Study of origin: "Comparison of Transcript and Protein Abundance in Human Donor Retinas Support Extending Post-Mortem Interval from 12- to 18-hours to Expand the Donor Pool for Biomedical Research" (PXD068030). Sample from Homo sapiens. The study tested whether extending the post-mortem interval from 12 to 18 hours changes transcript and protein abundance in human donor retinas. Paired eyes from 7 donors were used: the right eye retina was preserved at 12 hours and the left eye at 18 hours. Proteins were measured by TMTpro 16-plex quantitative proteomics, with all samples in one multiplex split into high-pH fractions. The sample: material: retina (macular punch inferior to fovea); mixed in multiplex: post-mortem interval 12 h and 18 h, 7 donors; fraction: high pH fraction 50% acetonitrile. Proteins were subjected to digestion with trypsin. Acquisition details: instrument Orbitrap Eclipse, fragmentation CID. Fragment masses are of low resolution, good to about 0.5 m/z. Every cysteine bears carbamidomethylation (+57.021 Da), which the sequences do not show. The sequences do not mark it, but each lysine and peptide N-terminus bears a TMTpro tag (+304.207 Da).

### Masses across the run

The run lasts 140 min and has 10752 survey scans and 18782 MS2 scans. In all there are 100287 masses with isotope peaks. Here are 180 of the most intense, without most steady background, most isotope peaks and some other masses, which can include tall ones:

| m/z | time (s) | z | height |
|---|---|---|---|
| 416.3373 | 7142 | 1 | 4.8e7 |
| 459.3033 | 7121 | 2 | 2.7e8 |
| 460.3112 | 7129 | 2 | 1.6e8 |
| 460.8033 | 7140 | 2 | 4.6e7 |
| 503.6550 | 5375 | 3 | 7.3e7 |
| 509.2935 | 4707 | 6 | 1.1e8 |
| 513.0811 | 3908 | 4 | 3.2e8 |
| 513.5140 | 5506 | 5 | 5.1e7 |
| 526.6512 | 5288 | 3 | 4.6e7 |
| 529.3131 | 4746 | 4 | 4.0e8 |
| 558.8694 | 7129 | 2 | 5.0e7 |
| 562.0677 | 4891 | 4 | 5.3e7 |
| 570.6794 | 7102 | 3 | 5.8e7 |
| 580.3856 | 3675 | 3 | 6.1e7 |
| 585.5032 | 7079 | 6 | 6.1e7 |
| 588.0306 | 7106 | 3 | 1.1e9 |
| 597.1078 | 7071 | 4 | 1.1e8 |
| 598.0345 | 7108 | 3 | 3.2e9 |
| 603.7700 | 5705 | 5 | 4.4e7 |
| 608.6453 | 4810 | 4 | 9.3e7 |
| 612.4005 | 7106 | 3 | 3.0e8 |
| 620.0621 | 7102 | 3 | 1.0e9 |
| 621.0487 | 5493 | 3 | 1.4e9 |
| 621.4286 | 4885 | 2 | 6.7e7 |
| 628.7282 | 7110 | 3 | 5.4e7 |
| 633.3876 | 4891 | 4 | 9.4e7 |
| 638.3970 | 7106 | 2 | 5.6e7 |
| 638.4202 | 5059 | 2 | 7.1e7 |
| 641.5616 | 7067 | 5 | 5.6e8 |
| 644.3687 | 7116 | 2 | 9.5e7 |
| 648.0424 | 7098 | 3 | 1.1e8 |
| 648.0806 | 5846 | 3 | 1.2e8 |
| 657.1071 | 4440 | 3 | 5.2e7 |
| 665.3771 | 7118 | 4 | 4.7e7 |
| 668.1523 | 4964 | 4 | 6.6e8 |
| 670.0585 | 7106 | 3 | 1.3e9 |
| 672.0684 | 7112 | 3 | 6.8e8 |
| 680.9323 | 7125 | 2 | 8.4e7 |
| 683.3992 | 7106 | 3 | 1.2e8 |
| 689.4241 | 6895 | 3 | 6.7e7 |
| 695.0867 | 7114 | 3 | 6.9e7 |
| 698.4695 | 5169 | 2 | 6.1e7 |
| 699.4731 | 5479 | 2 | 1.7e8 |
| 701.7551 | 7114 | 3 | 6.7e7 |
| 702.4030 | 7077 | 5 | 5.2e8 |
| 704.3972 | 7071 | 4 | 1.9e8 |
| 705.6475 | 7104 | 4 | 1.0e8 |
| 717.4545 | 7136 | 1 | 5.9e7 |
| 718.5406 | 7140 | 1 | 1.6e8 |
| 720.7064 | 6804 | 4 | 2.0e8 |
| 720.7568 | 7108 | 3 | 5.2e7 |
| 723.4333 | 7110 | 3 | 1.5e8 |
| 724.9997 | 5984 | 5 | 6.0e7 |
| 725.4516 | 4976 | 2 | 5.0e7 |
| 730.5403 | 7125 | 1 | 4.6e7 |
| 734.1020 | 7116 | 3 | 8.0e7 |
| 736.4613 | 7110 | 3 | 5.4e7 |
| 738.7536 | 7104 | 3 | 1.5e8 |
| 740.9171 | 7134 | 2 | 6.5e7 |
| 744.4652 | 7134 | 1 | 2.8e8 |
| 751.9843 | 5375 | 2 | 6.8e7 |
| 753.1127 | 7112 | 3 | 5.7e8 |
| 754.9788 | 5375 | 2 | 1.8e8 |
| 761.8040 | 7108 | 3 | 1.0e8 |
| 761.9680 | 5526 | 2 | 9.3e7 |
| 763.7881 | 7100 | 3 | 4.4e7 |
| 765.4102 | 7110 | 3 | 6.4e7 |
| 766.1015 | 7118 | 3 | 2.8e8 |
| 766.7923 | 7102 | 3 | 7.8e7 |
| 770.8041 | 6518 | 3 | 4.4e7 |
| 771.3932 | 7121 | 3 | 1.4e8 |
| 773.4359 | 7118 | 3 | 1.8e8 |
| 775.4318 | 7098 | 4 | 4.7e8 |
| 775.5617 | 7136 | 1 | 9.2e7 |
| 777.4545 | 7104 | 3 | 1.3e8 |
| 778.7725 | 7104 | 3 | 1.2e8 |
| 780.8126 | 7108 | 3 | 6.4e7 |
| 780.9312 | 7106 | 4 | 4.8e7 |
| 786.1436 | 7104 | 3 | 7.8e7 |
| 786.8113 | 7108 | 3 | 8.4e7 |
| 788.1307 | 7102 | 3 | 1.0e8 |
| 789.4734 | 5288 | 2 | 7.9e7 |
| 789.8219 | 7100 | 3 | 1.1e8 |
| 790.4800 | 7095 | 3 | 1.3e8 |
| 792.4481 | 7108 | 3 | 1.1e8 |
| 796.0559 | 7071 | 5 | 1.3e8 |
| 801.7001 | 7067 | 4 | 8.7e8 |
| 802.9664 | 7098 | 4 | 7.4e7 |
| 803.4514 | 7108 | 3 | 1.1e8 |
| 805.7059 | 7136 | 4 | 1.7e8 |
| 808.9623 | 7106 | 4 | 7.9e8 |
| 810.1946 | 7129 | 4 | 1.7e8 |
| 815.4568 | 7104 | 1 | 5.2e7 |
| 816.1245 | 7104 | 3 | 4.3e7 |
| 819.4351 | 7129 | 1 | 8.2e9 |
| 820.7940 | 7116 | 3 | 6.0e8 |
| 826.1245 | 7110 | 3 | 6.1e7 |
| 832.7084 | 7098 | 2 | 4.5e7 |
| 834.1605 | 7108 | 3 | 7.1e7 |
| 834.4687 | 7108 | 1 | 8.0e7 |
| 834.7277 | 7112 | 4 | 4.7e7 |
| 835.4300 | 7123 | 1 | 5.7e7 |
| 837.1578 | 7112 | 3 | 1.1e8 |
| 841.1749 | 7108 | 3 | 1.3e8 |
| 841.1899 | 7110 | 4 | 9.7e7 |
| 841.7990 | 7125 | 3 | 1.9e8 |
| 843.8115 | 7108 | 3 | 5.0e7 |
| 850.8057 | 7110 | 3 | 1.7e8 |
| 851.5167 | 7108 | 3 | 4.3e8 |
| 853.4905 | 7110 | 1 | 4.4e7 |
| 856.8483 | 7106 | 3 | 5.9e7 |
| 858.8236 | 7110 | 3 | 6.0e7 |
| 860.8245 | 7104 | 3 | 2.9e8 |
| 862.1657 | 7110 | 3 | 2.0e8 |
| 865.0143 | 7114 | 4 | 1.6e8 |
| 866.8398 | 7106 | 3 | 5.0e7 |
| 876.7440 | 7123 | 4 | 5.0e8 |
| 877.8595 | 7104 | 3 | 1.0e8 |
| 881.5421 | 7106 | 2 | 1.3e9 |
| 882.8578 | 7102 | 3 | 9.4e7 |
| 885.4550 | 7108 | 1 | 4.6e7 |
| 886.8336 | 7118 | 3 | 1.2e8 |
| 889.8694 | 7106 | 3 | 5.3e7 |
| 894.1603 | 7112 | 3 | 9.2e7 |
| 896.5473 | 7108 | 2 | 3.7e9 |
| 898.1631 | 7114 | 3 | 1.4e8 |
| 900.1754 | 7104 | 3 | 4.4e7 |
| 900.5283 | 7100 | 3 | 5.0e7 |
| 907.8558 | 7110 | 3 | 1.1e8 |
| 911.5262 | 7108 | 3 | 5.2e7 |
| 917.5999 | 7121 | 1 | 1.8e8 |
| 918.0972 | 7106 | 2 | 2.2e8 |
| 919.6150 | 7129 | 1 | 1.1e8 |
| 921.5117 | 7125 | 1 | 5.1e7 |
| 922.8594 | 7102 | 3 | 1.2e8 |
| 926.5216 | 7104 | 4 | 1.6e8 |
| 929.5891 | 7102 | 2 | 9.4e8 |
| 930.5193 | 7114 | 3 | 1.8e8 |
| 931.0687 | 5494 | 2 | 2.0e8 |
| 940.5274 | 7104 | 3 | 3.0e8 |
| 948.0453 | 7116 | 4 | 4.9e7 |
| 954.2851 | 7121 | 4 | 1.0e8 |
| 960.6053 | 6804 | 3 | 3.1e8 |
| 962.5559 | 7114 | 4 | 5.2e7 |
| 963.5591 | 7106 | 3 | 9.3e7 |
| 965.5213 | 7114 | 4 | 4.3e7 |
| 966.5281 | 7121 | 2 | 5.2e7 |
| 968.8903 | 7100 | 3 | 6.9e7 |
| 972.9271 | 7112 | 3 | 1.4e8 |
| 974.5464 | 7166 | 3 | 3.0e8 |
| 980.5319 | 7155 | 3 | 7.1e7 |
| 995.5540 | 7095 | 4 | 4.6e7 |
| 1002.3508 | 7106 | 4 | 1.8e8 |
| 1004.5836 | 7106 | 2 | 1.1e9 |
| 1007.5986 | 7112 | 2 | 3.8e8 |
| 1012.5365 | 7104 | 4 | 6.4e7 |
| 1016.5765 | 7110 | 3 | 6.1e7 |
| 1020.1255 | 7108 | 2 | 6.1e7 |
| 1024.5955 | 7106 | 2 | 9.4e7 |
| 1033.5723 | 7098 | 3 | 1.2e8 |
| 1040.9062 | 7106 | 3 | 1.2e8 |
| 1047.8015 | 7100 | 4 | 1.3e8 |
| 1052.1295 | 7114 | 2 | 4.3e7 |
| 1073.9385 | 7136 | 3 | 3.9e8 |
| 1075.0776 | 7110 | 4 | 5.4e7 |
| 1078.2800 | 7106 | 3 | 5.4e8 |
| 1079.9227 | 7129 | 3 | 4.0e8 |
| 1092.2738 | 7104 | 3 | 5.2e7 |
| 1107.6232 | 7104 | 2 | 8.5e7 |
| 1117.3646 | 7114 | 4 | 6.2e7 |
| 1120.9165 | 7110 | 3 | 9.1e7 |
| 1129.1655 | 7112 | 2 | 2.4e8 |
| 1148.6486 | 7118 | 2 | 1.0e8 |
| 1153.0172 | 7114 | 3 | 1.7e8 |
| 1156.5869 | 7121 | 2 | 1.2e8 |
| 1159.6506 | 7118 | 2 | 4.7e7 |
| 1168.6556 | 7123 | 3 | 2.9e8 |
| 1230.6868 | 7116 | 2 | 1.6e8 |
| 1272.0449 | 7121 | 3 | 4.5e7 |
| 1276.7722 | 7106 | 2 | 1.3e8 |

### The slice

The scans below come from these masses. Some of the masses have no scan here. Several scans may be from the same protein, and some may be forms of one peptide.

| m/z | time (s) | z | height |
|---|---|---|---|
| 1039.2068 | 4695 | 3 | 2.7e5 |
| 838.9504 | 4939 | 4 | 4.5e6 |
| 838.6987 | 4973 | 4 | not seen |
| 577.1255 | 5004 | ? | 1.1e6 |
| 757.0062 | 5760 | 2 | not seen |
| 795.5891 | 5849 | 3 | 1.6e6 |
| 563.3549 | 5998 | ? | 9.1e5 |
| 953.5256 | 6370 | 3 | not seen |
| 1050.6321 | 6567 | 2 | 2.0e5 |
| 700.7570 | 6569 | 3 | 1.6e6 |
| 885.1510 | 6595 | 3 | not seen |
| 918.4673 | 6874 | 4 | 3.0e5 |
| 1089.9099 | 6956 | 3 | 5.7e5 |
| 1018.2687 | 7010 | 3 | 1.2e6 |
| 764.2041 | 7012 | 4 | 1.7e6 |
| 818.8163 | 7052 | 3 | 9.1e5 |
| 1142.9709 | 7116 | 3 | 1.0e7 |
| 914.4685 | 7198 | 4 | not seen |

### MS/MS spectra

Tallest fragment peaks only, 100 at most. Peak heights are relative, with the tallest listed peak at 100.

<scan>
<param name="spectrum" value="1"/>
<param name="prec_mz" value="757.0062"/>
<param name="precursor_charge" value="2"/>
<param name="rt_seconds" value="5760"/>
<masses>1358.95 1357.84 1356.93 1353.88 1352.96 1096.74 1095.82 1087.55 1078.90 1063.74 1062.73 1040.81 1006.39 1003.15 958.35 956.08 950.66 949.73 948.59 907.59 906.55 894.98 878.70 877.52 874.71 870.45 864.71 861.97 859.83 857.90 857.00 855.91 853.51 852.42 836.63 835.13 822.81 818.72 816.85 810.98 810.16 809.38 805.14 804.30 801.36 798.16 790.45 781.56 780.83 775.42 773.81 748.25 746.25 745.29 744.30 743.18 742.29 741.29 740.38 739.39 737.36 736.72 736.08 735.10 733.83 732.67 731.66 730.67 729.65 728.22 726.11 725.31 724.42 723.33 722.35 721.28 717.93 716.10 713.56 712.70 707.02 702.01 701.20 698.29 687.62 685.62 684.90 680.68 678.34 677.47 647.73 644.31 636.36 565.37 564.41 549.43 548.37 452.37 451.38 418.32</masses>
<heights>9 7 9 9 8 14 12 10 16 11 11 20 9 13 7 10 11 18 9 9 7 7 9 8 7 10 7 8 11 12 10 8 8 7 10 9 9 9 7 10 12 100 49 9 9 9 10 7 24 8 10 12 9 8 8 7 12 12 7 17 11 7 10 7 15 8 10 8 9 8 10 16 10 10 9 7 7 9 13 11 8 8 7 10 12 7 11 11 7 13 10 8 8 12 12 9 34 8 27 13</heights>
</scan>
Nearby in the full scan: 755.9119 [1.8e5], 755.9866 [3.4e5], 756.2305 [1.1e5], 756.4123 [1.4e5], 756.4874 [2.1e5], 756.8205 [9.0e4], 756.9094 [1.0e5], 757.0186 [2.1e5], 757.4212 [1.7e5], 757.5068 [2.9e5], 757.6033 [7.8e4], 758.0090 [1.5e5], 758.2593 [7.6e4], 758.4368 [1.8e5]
Peak assignments: 451.38: y1 +K | 564.41: y2 +I | 677.47: y3 +L | 790.45: y4 +L | 877.52: y5 +S | 948.59: y6 +A | 1095.82: y7 +F | 548.37: y7²⁺ | 418.32: b1 +L | 565.37: b2 +F | 636.36: b3 +A | 836.63: b5 +SL | 1062.73: b7 +LI | 748.25: prec-H2O²⁺ | 452.37: y1 iso1 | 678.34: y3 iso1
Possible peptides:
#1 LFASLLIK [50%]
#2 LFASIILK [50%]
These differ only by I and L, which have the same mass.

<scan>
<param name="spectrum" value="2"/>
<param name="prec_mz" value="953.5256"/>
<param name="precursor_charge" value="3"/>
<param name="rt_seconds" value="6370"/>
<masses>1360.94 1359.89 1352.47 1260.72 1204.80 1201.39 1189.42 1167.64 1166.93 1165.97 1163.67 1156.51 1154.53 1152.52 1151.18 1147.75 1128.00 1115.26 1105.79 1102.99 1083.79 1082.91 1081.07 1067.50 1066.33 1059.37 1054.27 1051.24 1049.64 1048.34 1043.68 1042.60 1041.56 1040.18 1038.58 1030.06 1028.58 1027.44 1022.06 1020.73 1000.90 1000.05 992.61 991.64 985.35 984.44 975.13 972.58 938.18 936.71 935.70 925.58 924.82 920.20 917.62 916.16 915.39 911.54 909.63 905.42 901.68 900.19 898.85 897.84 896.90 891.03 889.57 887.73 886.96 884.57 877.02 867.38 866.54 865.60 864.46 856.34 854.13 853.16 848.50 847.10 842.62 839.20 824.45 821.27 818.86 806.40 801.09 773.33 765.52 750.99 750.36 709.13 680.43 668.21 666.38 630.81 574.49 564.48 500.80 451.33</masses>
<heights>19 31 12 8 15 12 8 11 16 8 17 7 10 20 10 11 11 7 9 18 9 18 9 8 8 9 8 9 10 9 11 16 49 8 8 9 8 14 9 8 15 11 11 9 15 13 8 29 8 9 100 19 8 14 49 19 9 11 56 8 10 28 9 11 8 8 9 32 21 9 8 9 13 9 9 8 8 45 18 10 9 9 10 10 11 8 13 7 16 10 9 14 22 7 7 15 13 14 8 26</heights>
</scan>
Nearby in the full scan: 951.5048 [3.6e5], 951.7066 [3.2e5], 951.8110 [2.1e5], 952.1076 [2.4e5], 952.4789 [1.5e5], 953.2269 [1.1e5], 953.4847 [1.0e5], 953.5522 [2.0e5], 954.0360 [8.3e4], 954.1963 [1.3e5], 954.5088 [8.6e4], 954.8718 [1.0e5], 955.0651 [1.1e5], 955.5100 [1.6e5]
Peak assignments: 451.33: y1 +K | 564.48: y2 +L | 824.45: y4 +EM | 1041.56: y6 +GC | 750.36: y11²⁺ | 887.73: b5 | 1147.75: b7 +IF | 1260.72: b8 +L | 1359.89: b9 +V | 709.13: b10²⁺ +G | 853.16: b13²⁺ +CGA | 909.63: b14²⁺ +I | 938.18: b15²⁺ +G | 1082.91: b17²⁺ +CE | 1204.80: b19²⁺ +ML | 1042.60: y6 iso1 | 1360.94: b9 iso1
Possible peptides:
#1 LQNLNIFLVGCGAIGCEMLK [90%]

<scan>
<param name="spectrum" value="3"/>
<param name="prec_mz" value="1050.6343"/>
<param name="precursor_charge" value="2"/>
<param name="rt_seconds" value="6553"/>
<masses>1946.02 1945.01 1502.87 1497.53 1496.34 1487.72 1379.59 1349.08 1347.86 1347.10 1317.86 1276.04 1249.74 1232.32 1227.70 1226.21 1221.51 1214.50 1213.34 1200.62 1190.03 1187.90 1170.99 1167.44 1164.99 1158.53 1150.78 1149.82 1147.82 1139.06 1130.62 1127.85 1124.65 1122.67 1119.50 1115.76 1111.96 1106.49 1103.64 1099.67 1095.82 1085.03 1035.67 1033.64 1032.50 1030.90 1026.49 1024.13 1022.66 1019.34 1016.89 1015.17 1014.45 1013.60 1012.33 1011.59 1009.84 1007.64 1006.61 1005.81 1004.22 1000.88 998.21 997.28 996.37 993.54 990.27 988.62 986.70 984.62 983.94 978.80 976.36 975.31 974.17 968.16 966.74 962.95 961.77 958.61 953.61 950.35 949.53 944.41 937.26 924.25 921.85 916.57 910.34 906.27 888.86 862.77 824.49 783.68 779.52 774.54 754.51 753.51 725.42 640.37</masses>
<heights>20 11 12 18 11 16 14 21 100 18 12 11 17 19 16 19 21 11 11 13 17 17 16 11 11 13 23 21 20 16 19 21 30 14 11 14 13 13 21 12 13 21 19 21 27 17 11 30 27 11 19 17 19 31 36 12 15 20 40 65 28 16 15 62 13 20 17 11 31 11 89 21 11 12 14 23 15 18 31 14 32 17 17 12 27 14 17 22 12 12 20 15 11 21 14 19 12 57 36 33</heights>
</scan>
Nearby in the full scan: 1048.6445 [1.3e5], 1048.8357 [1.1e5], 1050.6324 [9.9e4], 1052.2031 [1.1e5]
Peak assignments: 783.68: y4 | 953.61: y6 +AV | 1347.86: y10 | 640.37: b3 +MFG | 753.51: b4 +I | 949.53: b6 +PV | 1147.82: b8 +VV | 1317.86: b10 +AV | 1502.87: b12 +NA | 1035.67: y7-NH3 | 725.42: a4 | 754.51: b4 iso1
Possible peptides:
#1 MFGIPVVVAVNAFK [90%]

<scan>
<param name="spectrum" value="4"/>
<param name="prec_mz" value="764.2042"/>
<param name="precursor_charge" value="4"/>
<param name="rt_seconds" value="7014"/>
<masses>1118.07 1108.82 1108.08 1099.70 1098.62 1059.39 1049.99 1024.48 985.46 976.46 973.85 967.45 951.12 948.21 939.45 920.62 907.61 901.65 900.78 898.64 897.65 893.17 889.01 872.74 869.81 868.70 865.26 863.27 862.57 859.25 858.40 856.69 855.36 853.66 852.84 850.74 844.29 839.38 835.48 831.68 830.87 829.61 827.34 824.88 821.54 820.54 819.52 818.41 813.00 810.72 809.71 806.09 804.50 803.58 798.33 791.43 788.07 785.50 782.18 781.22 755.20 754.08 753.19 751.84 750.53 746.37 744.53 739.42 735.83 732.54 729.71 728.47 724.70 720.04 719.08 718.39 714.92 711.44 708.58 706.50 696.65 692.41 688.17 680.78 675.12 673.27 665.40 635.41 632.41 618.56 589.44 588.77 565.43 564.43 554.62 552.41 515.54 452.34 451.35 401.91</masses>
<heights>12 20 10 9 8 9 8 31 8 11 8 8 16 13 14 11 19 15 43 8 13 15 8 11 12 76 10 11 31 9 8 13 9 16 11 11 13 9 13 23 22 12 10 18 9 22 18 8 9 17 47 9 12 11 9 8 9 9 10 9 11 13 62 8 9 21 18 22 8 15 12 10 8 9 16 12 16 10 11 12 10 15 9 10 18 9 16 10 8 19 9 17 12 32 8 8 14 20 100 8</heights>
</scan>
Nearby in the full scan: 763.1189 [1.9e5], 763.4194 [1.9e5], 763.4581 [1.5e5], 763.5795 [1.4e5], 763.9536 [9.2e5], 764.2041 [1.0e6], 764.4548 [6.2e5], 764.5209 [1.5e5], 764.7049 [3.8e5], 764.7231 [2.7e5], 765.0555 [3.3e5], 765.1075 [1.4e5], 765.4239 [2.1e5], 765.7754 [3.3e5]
Peak assignments: 451.35: y1 +K | 564.43: y2 +L | 692.41: y3 +Q | 820.54: y4 +Q | 831.68: y12²⁺ | 732.54: b4 | 819.52: b5 +S | 753.19: b11²⁺ | 809.71: b12²⁺ +L | 973.85: b15²⁺ +SLQ | 1024.48: b16²⁺ +T | 900.78: b14-H2O²⁺ | 791.43: a5 | 452.34: y1 iso1 | 565.43: y2 iso1 | 821.54: y4 iso1
Possible peptides:
#1 SVLQSPLFSQILSLQTSVQQLK selected as M+1 [95%]

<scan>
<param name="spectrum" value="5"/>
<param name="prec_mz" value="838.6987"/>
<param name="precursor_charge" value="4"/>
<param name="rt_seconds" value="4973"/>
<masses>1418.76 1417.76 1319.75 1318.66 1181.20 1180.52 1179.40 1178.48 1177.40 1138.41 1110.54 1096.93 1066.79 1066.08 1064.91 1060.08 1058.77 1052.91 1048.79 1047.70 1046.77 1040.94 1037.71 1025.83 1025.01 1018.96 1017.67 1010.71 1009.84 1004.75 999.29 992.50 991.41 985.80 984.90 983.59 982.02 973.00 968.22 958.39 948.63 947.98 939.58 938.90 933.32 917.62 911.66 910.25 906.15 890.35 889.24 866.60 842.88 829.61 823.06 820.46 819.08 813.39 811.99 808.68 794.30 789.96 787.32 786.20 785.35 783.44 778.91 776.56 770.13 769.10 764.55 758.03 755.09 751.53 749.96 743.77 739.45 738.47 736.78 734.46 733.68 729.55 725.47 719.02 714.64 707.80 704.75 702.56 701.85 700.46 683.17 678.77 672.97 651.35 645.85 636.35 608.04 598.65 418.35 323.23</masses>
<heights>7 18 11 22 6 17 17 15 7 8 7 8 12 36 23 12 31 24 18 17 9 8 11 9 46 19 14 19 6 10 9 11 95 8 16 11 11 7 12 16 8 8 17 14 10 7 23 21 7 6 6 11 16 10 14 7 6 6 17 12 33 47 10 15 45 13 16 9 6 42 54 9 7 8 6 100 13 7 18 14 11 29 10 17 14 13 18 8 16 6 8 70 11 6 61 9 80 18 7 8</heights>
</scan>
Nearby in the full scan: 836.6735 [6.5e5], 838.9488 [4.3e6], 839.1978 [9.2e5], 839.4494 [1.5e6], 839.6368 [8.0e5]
Peak assignments: no ion series assigned
Possible peptides: no reliable match

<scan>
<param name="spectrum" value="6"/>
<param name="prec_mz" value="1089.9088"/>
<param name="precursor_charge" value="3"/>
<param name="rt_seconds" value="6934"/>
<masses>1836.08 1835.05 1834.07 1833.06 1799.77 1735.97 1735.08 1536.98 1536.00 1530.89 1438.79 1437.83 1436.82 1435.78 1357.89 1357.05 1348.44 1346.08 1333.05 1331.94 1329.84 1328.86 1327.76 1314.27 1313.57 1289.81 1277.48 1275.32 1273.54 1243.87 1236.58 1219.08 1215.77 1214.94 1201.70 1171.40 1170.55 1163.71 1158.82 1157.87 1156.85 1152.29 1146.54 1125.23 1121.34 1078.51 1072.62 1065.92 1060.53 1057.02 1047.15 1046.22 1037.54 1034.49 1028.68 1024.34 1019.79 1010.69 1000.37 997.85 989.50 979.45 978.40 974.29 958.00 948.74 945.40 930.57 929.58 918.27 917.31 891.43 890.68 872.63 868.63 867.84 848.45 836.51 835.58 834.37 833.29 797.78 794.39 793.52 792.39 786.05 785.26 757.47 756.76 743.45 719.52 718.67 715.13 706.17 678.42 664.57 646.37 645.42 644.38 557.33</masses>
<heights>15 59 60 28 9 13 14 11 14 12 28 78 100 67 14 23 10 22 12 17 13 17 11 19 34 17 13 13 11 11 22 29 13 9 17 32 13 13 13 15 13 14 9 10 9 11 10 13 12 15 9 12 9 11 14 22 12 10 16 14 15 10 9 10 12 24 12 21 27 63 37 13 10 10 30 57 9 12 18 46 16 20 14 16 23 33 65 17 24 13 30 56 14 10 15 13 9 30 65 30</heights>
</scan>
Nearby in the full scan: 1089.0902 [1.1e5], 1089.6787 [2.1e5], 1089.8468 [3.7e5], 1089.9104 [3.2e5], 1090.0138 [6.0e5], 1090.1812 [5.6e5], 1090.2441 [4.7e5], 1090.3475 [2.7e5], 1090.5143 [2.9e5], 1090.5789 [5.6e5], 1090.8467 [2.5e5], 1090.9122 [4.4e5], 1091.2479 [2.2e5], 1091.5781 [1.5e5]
Peak assignments: 557.33: y5 | 644.38: y6 +S | 743.45: y7 +V | 872.63: y8 +E | 929.58: y9 +G | 1028.68: y10 +V | 1435.78: y13 +PM(ox)Y | 718.67: y13²⁺ | 678.42: b3 +FII | 1327.76: b9 | 867.84: b13²⁺ | 1833.06: b14 +V | 917.31: b14²⁺ | 645.42: y6 iso1
Possible peptides:
#1 FIIGVYCGLTTGFVPM(ox)YVGEVSPTALR [99%]

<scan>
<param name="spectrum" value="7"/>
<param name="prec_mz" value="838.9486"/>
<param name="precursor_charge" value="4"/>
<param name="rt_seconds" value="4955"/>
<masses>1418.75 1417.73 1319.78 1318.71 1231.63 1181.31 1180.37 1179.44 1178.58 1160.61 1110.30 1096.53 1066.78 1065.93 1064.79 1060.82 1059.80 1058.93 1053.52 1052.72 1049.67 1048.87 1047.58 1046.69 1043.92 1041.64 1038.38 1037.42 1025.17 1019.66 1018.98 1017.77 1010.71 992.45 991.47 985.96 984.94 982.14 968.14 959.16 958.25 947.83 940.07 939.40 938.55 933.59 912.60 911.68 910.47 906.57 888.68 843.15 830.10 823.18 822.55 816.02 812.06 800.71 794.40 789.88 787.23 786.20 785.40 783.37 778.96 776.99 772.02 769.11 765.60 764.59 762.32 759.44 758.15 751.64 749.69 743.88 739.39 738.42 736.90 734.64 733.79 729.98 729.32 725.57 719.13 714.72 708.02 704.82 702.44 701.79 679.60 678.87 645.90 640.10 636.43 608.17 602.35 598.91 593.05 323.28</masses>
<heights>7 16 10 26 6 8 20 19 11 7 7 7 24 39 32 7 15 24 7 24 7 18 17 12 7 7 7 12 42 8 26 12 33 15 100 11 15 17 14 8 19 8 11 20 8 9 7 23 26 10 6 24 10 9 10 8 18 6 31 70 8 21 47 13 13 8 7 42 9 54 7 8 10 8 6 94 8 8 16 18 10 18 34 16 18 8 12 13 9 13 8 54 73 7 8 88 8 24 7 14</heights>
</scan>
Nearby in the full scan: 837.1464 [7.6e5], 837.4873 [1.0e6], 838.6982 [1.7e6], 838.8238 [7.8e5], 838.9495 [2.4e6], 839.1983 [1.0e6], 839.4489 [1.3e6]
Peak assignments: no ion series assigned
Possible peptides: no reliable match

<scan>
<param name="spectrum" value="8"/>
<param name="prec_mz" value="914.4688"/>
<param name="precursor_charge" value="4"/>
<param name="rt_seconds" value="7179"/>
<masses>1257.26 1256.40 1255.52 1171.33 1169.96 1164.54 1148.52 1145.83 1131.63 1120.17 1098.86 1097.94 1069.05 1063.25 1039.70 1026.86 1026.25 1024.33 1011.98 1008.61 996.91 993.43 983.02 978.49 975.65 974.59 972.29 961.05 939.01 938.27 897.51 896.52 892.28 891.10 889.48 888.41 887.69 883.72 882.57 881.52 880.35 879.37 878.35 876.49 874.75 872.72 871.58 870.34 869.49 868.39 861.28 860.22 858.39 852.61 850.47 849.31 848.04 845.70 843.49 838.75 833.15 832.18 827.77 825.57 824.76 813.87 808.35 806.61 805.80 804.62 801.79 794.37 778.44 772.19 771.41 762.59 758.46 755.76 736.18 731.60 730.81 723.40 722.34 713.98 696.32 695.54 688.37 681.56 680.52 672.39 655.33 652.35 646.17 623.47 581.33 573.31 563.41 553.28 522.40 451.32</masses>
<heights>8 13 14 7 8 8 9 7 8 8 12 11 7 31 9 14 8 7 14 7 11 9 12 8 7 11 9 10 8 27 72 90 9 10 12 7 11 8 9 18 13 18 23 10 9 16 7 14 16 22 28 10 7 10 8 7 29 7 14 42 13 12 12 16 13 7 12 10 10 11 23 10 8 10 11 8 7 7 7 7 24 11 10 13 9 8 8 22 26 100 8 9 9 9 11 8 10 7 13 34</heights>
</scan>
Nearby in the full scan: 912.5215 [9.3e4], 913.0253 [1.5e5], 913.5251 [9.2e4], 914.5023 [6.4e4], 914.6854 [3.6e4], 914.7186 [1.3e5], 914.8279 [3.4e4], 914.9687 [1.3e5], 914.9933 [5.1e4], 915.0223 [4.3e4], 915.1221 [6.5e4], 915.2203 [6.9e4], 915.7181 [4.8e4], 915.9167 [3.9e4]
Peak assignments: 451.32: y1 +K | 522.40: y2 +A | 623.47: y3 +T | 680.52: y4 +G | 843.49: y5 +Y | 838.75: b5 | 983.02: b17²⁺ | 896.52: y6-H2O | 978.49: b7-H2O | 881.52: y15²⁺ or a6
Possible peptides:
#1 SGPEYASFFAVM(ox)GASAAMVFSALGAAYGTAK [80%]
#2 SGPEYASFFAVMGASAAM(ox)VFSALGAAYGTAK [10%]
The doubt is over which residue is modified.

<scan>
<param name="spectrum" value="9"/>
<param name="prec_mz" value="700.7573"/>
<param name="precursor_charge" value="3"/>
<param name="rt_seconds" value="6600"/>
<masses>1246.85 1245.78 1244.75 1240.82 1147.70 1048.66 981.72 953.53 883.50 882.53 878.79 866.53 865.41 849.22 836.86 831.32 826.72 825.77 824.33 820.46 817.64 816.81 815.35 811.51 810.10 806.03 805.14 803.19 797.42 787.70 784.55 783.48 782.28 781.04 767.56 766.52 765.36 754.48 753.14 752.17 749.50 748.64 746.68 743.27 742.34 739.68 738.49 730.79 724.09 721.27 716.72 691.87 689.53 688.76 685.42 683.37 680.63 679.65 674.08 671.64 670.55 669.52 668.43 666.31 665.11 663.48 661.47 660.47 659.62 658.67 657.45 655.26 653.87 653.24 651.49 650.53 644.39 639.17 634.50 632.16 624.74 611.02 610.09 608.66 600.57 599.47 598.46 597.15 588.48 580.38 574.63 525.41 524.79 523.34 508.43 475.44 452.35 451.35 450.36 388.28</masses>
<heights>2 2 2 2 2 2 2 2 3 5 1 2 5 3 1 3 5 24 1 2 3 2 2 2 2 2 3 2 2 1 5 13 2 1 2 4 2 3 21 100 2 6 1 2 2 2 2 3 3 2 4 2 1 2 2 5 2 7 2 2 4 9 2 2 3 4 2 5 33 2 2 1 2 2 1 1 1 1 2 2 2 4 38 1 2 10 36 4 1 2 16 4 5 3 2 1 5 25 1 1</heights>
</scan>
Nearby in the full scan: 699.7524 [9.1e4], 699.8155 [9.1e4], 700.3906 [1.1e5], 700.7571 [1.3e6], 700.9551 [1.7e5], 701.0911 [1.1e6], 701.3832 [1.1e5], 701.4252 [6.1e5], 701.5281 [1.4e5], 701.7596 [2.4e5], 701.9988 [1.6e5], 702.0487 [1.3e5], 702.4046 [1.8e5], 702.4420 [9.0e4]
Peak assignments: 451.35: y1 +K | 598.46: y2 +F | 669.52: y3 +A | 783.48: y4 +N | 882.53: y5 +V | 1048.66: b7 | 524.79: b7²⁺ | 574.63: b8²⁺ +V | 610.09: b9²⁺ +A | 659.62: b10²⁺ +V | 752.17: b12²⁺ +NA | 825.77: b13²⁺ +F | 452.35: y1 iso1 | 599.47: y2 iso1 | 670.55: y3 iso1 | 784.55: y4 iso1 | 883.50: y5 iso1
Possible peptides:
#1 MFGIPVVVAVNAFK [99%]

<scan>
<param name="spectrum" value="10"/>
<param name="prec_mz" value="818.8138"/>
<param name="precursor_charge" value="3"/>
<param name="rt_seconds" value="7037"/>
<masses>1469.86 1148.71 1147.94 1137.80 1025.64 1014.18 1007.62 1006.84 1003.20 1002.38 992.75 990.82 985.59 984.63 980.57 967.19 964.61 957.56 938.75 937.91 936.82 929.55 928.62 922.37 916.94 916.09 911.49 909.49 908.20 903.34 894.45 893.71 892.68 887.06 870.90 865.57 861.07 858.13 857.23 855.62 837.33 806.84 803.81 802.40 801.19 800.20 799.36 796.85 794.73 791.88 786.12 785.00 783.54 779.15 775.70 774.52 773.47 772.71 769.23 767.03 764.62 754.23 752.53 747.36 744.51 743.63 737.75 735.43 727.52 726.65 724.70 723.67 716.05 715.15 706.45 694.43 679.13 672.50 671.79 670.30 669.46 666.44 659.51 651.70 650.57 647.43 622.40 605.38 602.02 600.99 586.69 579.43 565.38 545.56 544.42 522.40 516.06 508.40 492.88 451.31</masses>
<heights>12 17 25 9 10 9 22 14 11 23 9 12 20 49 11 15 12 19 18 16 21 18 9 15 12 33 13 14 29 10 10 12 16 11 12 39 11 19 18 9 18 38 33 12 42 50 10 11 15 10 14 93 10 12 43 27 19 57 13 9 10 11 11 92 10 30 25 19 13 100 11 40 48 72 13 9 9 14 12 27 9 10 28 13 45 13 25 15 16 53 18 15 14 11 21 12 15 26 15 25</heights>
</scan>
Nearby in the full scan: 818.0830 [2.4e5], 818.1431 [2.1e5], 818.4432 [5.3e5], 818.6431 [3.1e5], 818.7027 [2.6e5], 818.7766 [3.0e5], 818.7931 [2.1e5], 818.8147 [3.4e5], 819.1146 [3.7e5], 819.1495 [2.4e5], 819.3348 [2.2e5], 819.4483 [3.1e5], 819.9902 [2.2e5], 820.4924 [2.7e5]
Peak assignments: 451.31: y1 +K | 723.67: y4 +TGN | 911.49: y6 +TS | 1137.80: y8 +LL | 1002.38: y16²⁺ | 1147.94: b7 | 659.51: b9²⁺ +LG | 772.71: b11²⁺ +LL | 650.57: b9-H2O²⁺ | 565.38: y2 or b2 | 724.70: y4 iso1
Possible peptides:
#1 FLEPWLGLGLLTSTGNK [90%]

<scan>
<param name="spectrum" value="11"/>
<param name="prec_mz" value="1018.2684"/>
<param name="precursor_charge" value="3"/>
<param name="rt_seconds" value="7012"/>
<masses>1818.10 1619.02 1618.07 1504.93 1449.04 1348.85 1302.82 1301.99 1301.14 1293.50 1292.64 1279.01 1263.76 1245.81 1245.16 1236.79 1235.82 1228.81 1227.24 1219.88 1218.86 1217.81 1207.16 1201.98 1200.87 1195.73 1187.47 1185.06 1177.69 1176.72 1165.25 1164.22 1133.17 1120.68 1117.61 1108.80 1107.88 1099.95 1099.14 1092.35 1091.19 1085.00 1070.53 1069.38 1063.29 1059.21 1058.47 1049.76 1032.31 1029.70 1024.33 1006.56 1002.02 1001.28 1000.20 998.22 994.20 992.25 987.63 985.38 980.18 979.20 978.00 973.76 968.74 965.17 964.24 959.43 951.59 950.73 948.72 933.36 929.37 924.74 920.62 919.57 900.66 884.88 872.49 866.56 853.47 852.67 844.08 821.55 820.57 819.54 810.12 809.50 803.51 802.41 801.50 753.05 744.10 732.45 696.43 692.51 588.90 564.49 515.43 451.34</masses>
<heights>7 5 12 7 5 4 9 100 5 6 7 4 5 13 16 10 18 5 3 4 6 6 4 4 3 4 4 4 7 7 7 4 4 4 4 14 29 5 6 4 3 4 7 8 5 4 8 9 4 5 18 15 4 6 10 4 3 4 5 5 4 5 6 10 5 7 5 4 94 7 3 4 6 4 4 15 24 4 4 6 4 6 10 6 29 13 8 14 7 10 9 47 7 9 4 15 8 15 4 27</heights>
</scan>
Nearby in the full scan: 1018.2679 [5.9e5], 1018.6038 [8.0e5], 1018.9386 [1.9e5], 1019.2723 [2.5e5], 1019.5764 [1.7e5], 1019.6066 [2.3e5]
Peak assignments: 451.34: y1 +K | 564.49: y2 +L | 692.51: y3 +Q | 820.57: y4 +Q | 919.57: y5 +V | 1006.56: y6 +S | 1235.82: y8 +QT | 1348.85: y9 +L | 1069.38: y16²⁺ | 732.45: b4 | 819.54: b5 +S | 1029.70: b7 +PL | 1176.72: b8 +F | 588.90: b8²⁺ | 1263.76: b9 +S | 1504.93: b11 +QI | 753.05: b11²⁺ | 1618.07: b12 +L | 809.50: b12²⁺ | 1818.10: b14 +SL | 973.76: b15²⁺ +Q | 1024.33: b16²⁺ +T | 1245.16: b20²⁺ | 1301.99: b21²⁺ +L | 1217.81: y8-H2O | 801.50: b5-H2O | 1245.81: b9-H2O | 844.08: b13-H2O²⁺ | 900.66: b14-H2O²⁺ | 821.55: y4 iso1 | 920.62: y5 iso1 | 1177.69: b8 iso1 | 1236.79: y8 iso1 | 1619.02: b12 iso1
Possible peptides:
#1 SVLQSPLFSQILSLQTSVQQLK [99%]

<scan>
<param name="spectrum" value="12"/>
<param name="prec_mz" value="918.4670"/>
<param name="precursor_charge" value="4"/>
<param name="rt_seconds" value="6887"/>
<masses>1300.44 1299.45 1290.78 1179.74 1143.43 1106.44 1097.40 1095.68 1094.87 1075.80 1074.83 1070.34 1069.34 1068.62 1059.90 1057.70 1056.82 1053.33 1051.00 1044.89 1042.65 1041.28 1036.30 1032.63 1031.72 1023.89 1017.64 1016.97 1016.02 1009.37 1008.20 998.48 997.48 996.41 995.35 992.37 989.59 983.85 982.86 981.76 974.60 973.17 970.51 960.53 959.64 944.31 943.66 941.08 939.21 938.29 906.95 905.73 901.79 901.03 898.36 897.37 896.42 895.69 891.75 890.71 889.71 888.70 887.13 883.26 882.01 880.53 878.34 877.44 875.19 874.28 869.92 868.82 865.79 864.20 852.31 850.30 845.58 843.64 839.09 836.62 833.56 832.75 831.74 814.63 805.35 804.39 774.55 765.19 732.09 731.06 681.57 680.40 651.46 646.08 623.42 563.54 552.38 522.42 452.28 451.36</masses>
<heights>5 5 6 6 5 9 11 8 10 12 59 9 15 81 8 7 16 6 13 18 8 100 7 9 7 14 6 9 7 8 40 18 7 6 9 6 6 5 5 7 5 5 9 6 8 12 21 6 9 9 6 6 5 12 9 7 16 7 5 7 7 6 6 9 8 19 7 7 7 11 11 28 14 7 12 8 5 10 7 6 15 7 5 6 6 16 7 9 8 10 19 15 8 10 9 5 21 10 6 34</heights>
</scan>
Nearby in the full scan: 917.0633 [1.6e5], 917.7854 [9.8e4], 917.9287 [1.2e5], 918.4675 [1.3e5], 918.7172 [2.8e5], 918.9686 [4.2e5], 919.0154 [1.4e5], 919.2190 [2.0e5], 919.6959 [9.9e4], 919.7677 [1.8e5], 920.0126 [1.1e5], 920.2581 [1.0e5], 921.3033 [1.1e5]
Peak assignments: 451.36: y1 +K | 522.42: y2 +A | 623.42: y3 +T | 680.40: y4 +G | 843.64: y5 +Y | 1042.65: y8 +GAA | 889.71: y15²⁺ | 1032.63: y19²⁺ | 1143.43: b8 | 1290.78: b9 +F | 1056.82: b18²⁺ | 731.06: y12²⁺ or b11²⁺ | 1106.44: y20²⁺ or b19²⁺ | 452.28: y1 iso1
Possible peptides:
#1 SGPEYASFFAVM(ox)GASAAM(ox)VFSALGAAYGTAK [90%]

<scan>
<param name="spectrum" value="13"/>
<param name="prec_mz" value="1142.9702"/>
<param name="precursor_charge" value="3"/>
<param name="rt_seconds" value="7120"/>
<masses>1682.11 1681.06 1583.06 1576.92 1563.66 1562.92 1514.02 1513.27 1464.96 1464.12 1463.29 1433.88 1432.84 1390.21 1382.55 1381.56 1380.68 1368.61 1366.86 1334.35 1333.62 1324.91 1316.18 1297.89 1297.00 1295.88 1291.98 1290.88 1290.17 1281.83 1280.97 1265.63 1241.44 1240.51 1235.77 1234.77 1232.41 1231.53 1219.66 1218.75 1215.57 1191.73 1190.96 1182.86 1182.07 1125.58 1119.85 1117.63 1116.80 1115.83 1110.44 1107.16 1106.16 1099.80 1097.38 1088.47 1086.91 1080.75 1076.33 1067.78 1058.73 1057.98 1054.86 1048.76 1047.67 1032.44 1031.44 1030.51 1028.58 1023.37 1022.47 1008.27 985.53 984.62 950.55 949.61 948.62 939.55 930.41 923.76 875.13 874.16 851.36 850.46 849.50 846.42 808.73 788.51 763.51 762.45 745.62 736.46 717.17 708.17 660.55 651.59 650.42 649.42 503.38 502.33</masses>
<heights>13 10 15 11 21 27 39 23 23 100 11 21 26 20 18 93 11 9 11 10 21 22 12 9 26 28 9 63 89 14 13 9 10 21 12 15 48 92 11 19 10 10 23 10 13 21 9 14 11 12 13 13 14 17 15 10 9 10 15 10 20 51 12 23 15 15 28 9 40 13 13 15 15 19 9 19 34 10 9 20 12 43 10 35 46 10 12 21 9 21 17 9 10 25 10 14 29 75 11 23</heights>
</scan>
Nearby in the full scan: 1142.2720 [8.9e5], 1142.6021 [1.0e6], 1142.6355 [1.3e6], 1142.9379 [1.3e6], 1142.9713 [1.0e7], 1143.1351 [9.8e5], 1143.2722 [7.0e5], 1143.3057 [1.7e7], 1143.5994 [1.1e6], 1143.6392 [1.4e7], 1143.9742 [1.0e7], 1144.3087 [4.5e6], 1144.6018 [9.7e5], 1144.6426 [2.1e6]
Peak assignments: 502.33: y4 | 649.42: y5 +F | 762.45: y6 +L | 849.50: y7 +S | 948.62: y8 +V | 1047.67: y9 +V | 1295.88: y11 +FT | 1366.86: y12 +A | 1681.06: y15 +VNT | 1054.86: y20²⁺ | 788.51: b5 | 984.62: b7 +PV | 1218.75: b9 +YA | 1432.84: b11 +TI | 1576.92: b13 +GS | 874.16: b15²⁺ +GI | 923.76: b16²⁺ +V | 1190.96: b21²⁺ | 1240.51: b22²⁺ +V | 1290.17: b23²⁺ +V | 1463.29: b26²⁺ +SLF | 1231.53: b22-H2O²⁺ | 660.55: b4 or b10²⁺ | 650.42: y5 iso1 | 763.51: y6 iso1 | 949.61: y8 iso1 | 985.53: b7 iso1 | 1219.66: b9 iso1 | 1297.00: y11 iso1 | 1433.88: b11 iso1
Possible peptides:
#1 AGVQQPVYATIGSGIVNTAFTVVSLFVVER [99%]

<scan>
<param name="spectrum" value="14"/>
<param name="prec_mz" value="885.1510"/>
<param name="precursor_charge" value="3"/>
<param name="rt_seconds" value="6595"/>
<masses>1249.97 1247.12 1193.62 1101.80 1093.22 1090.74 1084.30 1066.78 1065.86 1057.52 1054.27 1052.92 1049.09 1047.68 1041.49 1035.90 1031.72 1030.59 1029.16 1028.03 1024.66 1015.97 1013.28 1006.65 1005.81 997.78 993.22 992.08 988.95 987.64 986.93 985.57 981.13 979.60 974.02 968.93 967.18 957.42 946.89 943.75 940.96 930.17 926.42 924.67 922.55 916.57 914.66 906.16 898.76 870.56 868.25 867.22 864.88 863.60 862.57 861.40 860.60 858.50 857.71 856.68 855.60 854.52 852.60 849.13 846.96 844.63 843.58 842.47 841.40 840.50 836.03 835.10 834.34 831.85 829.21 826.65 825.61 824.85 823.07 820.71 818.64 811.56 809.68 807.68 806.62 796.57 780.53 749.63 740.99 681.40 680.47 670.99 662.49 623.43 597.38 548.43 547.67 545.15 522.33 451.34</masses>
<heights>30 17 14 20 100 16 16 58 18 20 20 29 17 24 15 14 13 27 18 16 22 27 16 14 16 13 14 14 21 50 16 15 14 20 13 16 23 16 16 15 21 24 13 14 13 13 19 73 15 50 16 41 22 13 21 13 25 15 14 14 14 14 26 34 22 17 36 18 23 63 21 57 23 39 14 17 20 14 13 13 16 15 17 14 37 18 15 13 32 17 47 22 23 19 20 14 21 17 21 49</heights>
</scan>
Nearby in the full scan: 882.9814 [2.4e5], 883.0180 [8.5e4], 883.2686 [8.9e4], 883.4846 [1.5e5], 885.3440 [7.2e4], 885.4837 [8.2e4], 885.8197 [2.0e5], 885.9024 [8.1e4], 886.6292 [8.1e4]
Compared with scan 12, this peptide measures about 1017.41 Da lighter. Shared peaks include scan 12's y1, y2, y3, y4 and y5.
Peak assignments: 451.34: y1 +K | 522.33: y2 +A | 623.43: y3 +T | 680.47: y4 +G | 843.58: y5 +Y | 914.66: y6 +A | 985.57: y7 +A | 780.53: y13²⁺ | 1193.62: b10 | 670.99: b11²⁺ +F | 806.62: b14²⁺ +SAL | 835.10: b15²⁺ +G | 870.56: b16²⁺ +A | 906.16: b17²⁺ +A | 987.64: b18²⁺ +Y | 1066.78: b20²⁺ +GT | 740.99: b13-H2O²⁺ | 1093.22: b21-H2O²⁺ | 1024.66: y19²⁺ or y8-H2O | 681.40: y4 iso1 | 844.63: y5 iso1
Possible peptides:
#1 AVMGASAAMVFSALGAAYGTAK [99%]

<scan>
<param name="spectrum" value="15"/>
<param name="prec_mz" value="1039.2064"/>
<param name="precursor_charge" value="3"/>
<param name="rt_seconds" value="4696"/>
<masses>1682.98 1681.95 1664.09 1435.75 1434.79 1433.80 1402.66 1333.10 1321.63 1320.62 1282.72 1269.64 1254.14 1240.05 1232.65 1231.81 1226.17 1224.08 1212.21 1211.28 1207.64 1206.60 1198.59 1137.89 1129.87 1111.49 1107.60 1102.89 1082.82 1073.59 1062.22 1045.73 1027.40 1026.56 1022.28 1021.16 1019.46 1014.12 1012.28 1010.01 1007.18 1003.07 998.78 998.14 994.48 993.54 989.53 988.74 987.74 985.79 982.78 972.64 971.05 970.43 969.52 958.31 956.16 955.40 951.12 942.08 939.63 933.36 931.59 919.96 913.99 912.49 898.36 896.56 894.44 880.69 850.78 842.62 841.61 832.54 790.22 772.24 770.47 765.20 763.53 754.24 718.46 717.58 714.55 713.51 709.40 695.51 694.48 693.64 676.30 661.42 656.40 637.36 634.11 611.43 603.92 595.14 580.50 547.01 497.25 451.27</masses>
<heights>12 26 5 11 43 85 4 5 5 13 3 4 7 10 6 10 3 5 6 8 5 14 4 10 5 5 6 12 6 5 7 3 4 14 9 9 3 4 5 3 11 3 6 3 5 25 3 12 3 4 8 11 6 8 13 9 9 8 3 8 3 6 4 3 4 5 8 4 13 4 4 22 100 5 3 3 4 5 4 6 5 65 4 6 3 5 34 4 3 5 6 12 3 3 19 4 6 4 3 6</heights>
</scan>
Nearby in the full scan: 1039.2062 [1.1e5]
Peak assignments: 451.27: y1 +K | 580.50: y2 +E | 637.36: y3 +G | 694.48: y4 +G | 912.49: y6 +AF | 969.52: y7 +G | 1026.56: y8 +G | 1681.95: y15 | 894.44: b6 | 993.54: b7 +V | 1107.60: b8 +N | 1206.60: b9 +V | 603.92: b9²⁺ | 1320.62: b10 +N | 1433.80: b11 +I | 717.58: b11²⁺ | 988.74: b17²⁺ | 1073.59: b19²⁺ +IG | 1137.89: b21²⁺ +GA | 1240.05: b23²⁺ +FG | 841.61: y15²⁺ or y5 | 695.51: y4 iso1 | 970.43: y7 iso1 | 994.48: b7 iso1 | 1027.40: y8 iso1 | 1207.64: b9 iso1 | 1434.79: b11 iso1 | 1682.98: y15 iso1
Possible peptides:
#1 GSDCGIVNVNIPTSGAEIGGAFGGEK selected as M+1 [40%]
#2 GSDCGIVNVN(deam)IPTSGAEIGGAFGGEK [30%]
A deamidated peptide is hard to tell from a heavier isotope of the unmodified one.

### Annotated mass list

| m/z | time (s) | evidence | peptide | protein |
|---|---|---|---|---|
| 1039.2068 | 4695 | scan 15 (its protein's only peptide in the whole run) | GSDCGIVNVNIPTSGAEIGGAFGGEK selected as M+1 (only a guess) | ALDH7A1, if the peptide is right (rests on one peptide) |
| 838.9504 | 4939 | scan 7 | unknown | - |
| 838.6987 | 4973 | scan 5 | unknown | - |
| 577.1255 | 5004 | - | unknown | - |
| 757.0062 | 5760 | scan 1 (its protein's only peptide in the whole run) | LFASLLIK (I or L uncertain) | ILDR1 (or a close relative) (rests on one peptide) |
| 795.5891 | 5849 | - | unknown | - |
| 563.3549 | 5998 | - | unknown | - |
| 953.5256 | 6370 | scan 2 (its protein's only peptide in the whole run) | LQNLNIFLVGCGAIGCEMLK | UBA6 (rests on one peptide) |
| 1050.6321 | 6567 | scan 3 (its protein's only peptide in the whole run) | MFGIPVVVAVNAFK | MTHFD1 (rests on one peptide) |
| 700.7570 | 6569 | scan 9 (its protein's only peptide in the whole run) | MFGIPVVVAVNAFK | MTHFD1 (rests on one peptide) |
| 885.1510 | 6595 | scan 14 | AVMGASAAMVFSALGAAYGTAK | ATP6V0C |
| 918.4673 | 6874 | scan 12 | SGPEYASFFAVM(ox)GASAAM(ox)VFSALGAAYGTAK | ATP6V0C |
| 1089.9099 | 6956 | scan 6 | FIIGVYCGLTTGFVPM(ox)YVGEVSPTALR | SLC2A1 |
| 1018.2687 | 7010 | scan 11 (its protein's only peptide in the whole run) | SVLQSPLFSQILSLQTSVQQLK | MPDZ (rests on one peptide) |
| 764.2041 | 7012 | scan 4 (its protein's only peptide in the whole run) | SVLQSPLFSQILSLQTSVQQLK selected as M+1 | MPDZ (rests on one peptide) |
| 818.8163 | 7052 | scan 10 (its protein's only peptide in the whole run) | FLEPWLGLGLLTSTGNK | CYP4V2 (rests on one peptide) |
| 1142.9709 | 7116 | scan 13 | AGVQQPVYATIGSGIVNTAFTVVSLFVVER | SLC2A1 |
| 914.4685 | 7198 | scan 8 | SGPEYASFFAVM(ox)GASAAMVFSALGAAYGTAK (site uncertain) | ATP6V0C |

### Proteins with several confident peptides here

- Scans 6 and 13: 2 peptides of Solute carrier family 2, facilitated glucose transporter member 1 (SLC2A1, P11166). These scans cover residues 127-153 and 301-330 of its 492 residues.
- Scans 8, 12 and 14: 2 peptides of V-type proton ATPase 16 kDa proteolipid subunit c (ATP6V0C, P27449). These scans cover residues 6-36 of its 155 residues.